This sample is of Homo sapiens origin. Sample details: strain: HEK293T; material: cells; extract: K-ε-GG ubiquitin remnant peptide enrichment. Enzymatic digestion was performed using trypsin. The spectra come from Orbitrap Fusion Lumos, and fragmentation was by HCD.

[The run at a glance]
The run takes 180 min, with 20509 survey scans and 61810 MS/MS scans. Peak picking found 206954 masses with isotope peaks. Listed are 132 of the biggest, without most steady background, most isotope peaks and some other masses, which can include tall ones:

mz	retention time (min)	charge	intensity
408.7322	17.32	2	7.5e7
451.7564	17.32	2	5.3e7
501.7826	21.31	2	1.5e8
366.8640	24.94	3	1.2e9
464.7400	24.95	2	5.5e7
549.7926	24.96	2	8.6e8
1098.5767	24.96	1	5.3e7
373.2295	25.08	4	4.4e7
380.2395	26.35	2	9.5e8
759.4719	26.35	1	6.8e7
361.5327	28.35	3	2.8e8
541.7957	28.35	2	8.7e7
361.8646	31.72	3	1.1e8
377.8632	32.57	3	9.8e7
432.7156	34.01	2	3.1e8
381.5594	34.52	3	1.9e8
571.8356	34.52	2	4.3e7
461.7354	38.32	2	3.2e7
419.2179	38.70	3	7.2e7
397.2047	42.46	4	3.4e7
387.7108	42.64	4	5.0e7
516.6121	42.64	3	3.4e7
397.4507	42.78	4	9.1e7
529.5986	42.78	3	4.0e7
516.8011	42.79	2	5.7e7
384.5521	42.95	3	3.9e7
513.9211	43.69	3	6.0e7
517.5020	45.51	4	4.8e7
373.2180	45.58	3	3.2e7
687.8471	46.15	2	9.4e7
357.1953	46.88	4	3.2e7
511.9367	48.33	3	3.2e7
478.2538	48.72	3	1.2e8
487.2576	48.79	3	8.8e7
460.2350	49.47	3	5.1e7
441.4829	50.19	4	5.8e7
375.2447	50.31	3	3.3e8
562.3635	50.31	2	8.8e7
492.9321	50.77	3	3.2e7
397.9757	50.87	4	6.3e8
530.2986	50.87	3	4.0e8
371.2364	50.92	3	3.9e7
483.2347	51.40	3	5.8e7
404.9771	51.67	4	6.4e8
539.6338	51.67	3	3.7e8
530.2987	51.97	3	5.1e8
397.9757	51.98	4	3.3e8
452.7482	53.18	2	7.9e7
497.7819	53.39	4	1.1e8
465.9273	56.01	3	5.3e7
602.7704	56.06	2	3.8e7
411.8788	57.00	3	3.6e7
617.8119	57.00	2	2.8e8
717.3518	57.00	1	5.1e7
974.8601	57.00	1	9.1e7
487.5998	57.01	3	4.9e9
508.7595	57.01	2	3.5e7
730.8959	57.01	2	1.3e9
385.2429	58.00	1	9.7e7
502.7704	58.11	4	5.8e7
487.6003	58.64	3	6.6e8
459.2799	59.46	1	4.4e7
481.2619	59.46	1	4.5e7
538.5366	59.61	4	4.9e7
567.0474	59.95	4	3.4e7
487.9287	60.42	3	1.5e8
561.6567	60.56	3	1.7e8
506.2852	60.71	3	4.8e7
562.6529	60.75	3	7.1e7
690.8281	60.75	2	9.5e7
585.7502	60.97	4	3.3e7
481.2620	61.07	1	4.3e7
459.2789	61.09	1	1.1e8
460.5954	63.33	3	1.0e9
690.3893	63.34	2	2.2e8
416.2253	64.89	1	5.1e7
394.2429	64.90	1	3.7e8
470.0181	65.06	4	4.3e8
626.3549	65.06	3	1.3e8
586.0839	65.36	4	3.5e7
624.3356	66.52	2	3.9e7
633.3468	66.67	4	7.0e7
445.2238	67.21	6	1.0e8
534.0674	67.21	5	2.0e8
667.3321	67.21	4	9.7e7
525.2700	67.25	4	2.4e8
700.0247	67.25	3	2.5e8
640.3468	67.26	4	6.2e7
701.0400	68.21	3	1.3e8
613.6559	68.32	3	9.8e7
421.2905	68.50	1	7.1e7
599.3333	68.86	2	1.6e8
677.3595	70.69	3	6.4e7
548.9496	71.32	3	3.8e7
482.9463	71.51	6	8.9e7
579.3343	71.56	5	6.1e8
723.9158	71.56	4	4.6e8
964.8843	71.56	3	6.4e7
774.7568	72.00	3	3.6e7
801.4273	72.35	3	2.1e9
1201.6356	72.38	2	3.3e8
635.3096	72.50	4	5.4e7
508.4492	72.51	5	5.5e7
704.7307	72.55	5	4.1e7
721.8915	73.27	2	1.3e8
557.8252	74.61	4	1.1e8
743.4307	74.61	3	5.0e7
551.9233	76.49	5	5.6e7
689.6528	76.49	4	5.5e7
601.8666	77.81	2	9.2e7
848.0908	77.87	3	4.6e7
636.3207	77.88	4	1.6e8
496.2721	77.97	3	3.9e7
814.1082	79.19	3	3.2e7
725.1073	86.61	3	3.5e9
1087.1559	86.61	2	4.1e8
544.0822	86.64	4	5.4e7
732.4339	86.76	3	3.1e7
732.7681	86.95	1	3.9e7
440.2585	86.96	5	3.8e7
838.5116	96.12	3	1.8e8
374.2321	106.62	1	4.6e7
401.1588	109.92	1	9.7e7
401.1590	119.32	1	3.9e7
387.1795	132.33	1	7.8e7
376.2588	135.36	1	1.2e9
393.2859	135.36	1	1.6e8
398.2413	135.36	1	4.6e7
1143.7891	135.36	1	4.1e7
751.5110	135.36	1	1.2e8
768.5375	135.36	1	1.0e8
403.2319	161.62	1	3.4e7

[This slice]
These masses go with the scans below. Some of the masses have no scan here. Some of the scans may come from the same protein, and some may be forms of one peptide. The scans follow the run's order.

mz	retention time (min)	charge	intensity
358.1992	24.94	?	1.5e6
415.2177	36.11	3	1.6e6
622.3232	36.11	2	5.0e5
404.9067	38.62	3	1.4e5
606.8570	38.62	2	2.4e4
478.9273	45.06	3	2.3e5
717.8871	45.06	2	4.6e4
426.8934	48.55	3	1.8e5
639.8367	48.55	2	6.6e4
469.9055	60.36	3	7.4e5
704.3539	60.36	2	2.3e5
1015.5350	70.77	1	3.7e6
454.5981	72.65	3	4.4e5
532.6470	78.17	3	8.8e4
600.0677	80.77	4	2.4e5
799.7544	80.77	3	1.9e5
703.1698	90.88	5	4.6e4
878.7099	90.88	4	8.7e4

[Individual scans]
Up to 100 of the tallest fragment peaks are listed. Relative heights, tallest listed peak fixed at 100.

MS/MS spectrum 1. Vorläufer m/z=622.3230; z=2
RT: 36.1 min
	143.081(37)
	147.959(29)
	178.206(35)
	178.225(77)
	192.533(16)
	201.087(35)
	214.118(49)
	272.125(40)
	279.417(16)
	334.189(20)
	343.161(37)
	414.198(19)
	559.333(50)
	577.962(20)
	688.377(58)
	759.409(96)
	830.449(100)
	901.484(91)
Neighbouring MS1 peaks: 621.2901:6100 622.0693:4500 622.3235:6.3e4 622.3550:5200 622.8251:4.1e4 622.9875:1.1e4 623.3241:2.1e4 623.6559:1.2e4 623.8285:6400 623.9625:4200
Peptide candidates: {"AAAEAAAEAK(+114.04)AR": 0.99}
Matched peaks:
- 143.081: b2
- 201.087: internal-AE
- 214.118: b3
- 272.125: internal-AAE
- 343.161: b4
- 414.198: b5
- 559.333: y4
- 688.377: y5
- 759.409: y6
- 830.449: y7
- 901.484: y8

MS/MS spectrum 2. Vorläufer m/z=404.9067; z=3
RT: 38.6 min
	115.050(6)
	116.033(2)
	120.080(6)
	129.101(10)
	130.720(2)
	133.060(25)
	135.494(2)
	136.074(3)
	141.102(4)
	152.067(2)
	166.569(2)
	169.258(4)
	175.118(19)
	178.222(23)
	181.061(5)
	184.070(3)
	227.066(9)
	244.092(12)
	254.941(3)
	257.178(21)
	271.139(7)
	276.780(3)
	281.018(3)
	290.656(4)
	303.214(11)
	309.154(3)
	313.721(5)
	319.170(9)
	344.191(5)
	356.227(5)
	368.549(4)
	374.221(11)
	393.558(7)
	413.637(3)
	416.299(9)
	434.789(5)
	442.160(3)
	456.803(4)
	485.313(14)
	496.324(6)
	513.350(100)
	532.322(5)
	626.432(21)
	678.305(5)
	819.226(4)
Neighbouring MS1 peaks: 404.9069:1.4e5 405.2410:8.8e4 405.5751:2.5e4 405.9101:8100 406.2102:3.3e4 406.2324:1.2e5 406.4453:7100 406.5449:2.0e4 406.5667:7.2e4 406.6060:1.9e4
Peptide candidates: {"DQTK(+114.04)IPIKR": 0.99}
Matched peaks:
- 175.118: y1
- 227.066: b2-NH3
- 244.092: b2
- 257.178: y4^2
- 303.214: y2
- 313.721: y5^2
- 344.191: internal-TK(+114.04)
- 356.227: internal-K(+114.04)I
- 416.299: y3
- 434.789: y6^2
- 485.313: y7^2
- 496.324: y4-NH3
- 513.350: y4
- 626.432: y5

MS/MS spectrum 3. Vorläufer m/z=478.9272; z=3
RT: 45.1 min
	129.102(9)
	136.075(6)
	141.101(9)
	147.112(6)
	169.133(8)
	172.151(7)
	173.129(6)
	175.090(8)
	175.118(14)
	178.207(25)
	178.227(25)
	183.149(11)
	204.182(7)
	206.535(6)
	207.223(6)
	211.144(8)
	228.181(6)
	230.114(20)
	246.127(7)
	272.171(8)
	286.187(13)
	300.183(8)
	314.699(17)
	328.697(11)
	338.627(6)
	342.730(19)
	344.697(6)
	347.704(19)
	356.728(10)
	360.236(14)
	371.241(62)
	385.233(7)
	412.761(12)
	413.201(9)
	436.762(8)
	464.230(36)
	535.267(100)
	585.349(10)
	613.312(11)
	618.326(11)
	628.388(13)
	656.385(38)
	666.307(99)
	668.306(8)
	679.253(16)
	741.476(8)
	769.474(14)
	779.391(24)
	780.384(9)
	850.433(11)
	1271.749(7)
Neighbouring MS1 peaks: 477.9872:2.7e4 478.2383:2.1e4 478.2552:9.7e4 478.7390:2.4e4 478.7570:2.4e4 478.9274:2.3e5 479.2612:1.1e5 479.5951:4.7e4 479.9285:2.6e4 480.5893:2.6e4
Peptide candidates: {"RVSK(+114.04)ALMASMAR": 0.99}
Matched peaks:
- 175.118: y1
- 228.181: a2
- 328.697: b5^2
- 464.230: y4
- 535.267: y5
- 585.349: b4
- 628.388: a5
- 656.385: b5
- 666.307: y6
- 741.476: a6
- 769.474: b6
- 779.391: y7
- 850.433: y8

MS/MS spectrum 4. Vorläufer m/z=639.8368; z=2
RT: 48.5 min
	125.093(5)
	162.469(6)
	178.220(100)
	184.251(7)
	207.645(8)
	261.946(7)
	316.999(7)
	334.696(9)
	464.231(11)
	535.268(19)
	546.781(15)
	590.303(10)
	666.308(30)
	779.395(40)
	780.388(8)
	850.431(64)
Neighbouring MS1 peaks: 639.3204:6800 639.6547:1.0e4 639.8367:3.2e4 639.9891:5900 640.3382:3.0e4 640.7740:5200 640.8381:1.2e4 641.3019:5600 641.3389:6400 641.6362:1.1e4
Relative to scan 3, this peptide measures about 156.10 Da lighter. Shared peaks include scan 3's y4, y5, y6, y7 and y8.
Peptide candidates: {"VSK(+114.04)ALMASMAR": 0.99}
Matched peaks:
- 464.231: y4
- 535.268: y5
- 590.303: y10^2
- 666.308: y6
- 779.395: y7
- 850.431: y8

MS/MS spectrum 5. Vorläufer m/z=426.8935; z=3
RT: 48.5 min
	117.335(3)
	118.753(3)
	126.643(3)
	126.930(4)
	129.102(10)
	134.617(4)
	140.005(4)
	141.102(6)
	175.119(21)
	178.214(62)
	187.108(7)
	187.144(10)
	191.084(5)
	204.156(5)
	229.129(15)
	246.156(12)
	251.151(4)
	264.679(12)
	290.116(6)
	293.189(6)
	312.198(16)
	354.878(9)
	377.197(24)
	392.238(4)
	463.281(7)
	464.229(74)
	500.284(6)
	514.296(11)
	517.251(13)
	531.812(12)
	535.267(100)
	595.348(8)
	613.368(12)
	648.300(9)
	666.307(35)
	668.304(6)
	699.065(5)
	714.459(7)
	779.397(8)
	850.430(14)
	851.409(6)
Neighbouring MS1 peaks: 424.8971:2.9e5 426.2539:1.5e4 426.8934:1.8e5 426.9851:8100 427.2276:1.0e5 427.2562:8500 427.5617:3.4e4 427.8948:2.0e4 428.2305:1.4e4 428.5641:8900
Same neutral mass as scan 4, at another charge and at about the same time. Shared peaks include that scan's y4, y5, y6, y7 and y8.
Peptide candidates: {"VSK(+114.04)ALMASMAR": 0.99}
Matched peaks:
- 175.119: y1
- 187.108: b2
- 229.129: y2-NH3
- 246.156: y2
- 290.116: internal-MAS
- 377.197: y3
- 464.229: y4
- 500.284: b4
- 514.296: internal-SK(+114.04)AL
- 517.251: y5-H2O
- 535.267: y5
- 613.368: b5
- 648.300: y6-H2O
- 666.307: y6
- 779.397: y7
- 850.430: y8

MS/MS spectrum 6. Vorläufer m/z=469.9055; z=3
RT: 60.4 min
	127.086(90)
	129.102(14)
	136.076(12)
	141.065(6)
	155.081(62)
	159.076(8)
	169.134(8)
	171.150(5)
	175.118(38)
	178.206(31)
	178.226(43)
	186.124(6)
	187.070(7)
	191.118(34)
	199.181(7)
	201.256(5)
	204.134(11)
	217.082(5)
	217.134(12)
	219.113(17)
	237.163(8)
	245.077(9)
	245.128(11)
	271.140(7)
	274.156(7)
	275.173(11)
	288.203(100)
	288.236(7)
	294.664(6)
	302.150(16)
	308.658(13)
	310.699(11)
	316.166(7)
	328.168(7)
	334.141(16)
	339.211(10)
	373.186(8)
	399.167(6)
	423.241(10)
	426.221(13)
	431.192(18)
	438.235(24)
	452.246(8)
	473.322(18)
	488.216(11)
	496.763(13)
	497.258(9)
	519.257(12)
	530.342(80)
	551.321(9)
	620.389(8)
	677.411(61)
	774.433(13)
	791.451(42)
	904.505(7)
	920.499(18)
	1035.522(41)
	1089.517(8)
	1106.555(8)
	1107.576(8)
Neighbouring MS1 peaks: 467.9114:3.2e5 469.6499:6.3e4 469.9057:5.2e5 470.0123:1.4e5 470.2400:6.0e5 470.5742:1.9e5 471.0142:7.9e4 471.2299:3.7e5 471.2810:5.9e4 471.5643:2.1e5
Peptide candidates: {"GPFADENFK(+114.04)LR": 0.99}
Matched peaks:
- 127.086: a2
- 155.081: b2
- 159.076: internal-AD-CO
- 175.118: y1
- 187.070: internal-AD
- 191.118: internal-FA-CO
- 217.082: internal-DE-CO
- 217.134: internal-PF-CO
- 219.113: internal-FA
- 245.077: internal-DE
- 245.128: internal-PF
- 274.156: a3
- 288.203: y2
- 302.150: b3
- 316.166: internal-PFA
- 334.141: internal-FAD
- 339.211: y4^2
- 373.186: b4
- 431.192: internal-PFAD
- 452.246: y6-NH3^2
- 488.216: b5
- 530.342: y3
- 677.411: y4
- 774.433: y5-NH3
- 791.451: y5
- 920.499: y6
- 1035.522: y7
- 1089.517: y8-NH3
- 1106.555: y8

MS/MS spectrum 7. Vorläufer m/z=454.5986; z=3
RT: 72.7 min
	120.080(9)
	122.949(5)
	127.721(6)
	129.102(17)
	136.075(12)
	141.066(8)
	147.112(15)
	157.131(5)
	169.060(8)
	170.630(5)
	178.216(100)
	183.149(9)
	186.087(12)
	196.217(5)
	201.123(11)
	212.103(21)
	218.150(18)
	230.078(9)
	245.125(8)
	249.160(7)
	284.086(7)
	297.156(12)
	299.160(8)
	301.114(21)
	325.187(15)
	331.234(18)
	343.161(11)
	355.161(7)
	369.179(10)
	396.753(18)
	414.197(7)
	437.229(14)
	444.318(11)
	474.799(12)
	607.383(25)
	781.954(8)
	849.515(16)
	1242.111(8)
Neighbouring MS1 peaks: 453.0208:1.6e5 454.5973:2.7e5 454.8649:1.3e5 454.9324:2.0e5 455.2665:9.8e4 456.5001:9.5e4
Peptide candidates: {"ANDLVK(+114.04)YLLAK": 0.99}
Matched peaks:
- 129.102: y1-H2O
- 136.075: imm Y
- 147.112: y1
- 169.060: b2-NH3
- 186.087: b2
- 201.123: y2-NH3
- 218.150: y2
- 284.086: b3-NH3
- 301.114: b3
- 331.234: y3
- 343.161: internal-NDL
- 414.197: b4
- 444.318: y4
- 474.799: y7^2
- 607.383: y5
- 849.515: y6

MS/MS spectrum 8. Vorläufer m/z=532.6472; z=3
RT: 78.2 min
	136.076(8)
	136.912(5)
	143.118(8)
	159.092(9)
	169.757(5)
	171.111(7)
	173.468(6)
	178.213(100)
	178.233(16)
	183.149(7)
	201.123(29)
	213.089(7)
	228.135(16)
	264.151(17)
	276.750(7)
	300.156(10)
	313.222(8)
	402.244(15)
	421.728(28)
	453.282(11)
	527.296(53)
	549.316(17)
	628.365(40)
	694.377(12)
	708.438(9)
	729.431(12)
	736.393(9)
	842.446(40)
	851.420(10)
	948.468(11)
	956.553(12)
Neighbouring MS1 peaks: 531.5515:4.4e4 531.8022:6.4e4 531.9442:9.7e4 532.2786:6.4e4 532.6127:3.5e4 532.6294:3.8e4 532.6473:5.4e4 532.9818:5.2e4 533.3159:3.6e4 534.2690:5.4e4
Peptide candidates: {"GLGLPK(+114.04)LYLPTGPR": 0.90}
Matched peaks:
- 136.076: imm Y
- 143.118: a2
- 171.111: b2
- 228.135: b3
- 264.151: y5^2
- 453.282: internal-LPK(+114.04)
- 527.296: y5
- 628.365: y10^2
- 729.431: internal-PK(+114.04)LYL
- 956.553: b8

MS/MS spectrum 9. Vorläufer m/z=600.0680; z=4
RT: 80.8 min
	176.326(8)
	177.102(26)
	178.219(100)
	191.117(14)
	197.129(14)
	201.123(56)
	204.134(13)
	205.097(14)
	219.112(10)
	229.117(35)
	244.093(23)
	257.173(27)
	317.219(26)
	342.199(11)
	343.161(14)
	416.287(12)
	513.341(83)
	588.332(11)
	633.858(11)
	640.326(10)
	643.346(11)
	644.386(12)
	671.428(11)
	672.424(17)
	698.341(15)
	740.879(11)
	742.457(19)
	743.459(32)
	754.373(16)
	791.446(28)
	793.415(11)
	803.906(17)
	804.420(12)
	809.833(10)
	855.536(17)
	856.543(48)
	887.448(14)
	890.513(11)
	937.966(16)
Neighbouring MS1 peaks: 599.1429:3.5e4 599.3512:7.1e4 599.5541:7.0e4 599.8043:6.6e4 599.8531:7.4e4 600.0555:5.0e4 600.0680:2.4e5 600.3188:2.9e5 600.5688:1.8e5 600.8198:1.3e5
Peptide candidates: {"DLIETK(+114.04)AEEHNIVFMPVIGK": 0.90}
Matched peaks:
- 197.129: internal-PV
- 201.123: a2
- 204.134: y2
- 229.117: b2
- 257.173: y5^2
- 317.219: y3
- 342.199: b3
- 416.287: y4
- 513.341: y5
- 644.386: y6
- 754.373: b12^2
- 791.446: y7
- 803.906: b13^2
- 890.513: y8
Likely interfering peptide: DAGVIAGLNVLR, charge 2, m/z 599.35; its peaks: b3 244.093, b4 343.161, y7 742.457, y8 855.536

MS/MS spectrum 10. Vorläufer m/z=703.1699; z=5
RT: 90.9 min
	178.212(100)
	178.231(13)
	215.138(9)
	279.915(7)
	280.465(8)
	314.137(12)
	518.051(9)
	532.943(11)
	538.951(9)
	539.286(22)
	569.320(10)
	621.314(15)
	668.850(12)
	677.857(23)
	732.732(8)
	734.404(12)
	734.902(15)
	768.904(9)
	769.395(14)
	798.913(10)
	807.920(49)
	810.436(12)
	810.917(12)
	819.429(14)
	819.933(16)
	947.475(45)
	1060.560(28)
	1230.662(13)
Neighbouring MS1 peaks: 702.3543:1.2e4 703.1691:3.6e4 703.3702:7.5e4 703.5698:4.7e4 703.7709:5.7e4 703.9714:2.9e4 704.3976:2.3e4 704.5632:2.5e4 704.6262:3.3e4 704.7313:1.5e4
Peptide candidates: {"EIDKNDHLYILLSTLEPTDAGILGTTK(+114.04)DSPK": 0.55, "EIDKNDHLYILLSTLEPTDAGILGTTKDSPK(+114.04)": 0.05}
Matched peaks, assuming the first:
- 215.138: a2
- 314.137: internal-PTD
- 538.951: y15^3
- 621.314: b10^2
- 668.850: b11-H2O^2
- 677.857: b11^2
- 734.404: b12^2
- 734.902: b12^2 iso1
- 768.904: b13-H2O^2
- 769.395: b13-NH3^2
- 798.913: y15-H2O^2
- 807.920: y15^2
- 819.429: b14-H2O^2
- 819.933: b14-NH3^2
- 947.475: y8
- 1060.560: y9
- 1230.662: y11

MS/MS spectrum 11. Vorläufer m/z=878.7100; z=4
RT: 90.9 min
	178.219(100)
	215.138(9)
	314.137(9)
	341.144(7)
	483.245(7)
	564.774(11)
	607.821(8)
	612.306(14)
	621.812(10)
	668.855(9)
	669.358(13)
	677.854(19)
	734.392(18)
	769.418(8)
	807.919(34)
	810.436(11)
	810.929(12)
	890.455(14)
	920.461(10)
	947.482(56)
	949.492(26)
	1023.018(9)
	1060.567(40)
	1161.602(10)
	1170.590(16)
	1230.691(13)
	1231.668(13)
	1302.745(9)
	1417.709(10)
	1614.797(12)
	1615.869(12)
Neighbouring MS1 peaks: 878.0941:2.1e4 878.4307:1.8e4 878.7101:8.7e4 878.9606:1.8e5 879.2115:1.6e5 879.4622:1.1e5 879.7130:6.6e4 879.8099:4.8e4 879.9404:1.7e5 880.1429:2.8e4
Peptide candidates: {"EIDKNDHLYILLSTLEPTDAGILGTTK(+114.04)DSPK": 0.80, "EIDKNDHLYILLSTLEPTDAGILGTTKDSPK(+114.04)": 0.05}
Matched peaks, assuming the first:
- 215.138: a2
- 314.137: internal-PTD
- 483.245: b8^2
- 564.774: b9^2
- 612.306: b10-H2O^2
- 668.855: b11-H2O^2
- 669.358: b11-H2O^2 iso1
- 677.854: b11^2
- 734.392: b12^2
- 807.919: y15^2
- 890.455: y7
- 920.461: y17-NH3^2
- 947.482: y8
- 949.492: b16^2
- 1023.018: y19^2
- 1060.567: y9
- 1230.691: y11

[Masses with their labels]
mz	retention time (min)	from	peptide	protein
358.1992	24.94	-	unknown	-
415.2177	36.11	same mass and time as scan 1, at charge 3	AAAEAAAEAK(+114.04)AR	MAGED2
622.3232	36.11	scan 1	AAAEAAAEAK(+114.04)AR	MAGED2
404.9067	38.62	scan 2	DQTK(+114.04)IPIKR	MAGED2 (or a close relative)
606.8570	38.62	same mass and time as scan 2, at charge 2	DQTK(+114.04)IPIKR	MAGED2 (or a close relative)
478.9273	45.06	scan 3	RVSK(+114.04)ALMASMAR	MAGED2
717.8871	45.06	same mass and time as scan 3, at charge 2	RVSK(+114.04)ALMASMAR	MAGED2
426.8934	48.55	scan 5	VSK(+114.04)ALMASMAR	MAGED2
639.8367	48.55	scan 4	VSK(+114.04)ALMASMAR	MAGED2
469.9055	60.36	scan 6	GPFADENFK(+114.04)LR	PPIH
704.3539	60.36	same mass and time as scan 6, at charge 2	GPFADENFK(+114.04)LR	PPIH
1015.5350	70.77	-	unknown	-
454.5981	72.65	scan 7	ANDLVK(+114.04)YLLAK	MAGED2
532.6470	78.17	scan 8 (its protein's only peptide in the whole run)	GLGLPK(+114.04)LYLPTGPR	CDKN1A (rests on one peptide)
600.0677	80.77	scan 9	DLIETK(+114.04)AEEHNIVFMPVIGK	TFIP11
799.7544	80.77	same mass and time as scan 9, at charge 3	DLIETK(+114.04)AEEHNIVFMPVIGK	TFIP11
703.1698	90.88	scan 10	EIDKNDHLYILLSTLEPTDAGILGTTK(+114.04)DSPK (uncertain)	MAGED2, if the peptide is right
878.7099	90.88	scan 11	EIDKNDHLYILLSTLEPTDAGILGTTK(+114.04)DSPK (site uncertain)	MAGED2

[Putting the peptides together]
- Scans 1, 2, 3, 4, 5, 7 and 11: 6 peptides of Melanoma-associated antigen D2 (MAGED2, Q9UNF1). These scans cover residues 204-215, 283-302, 338-368 and 485-496 of its 606 residues. 1 of the peptides could also come from a close relative. Scan 10 may belong here too.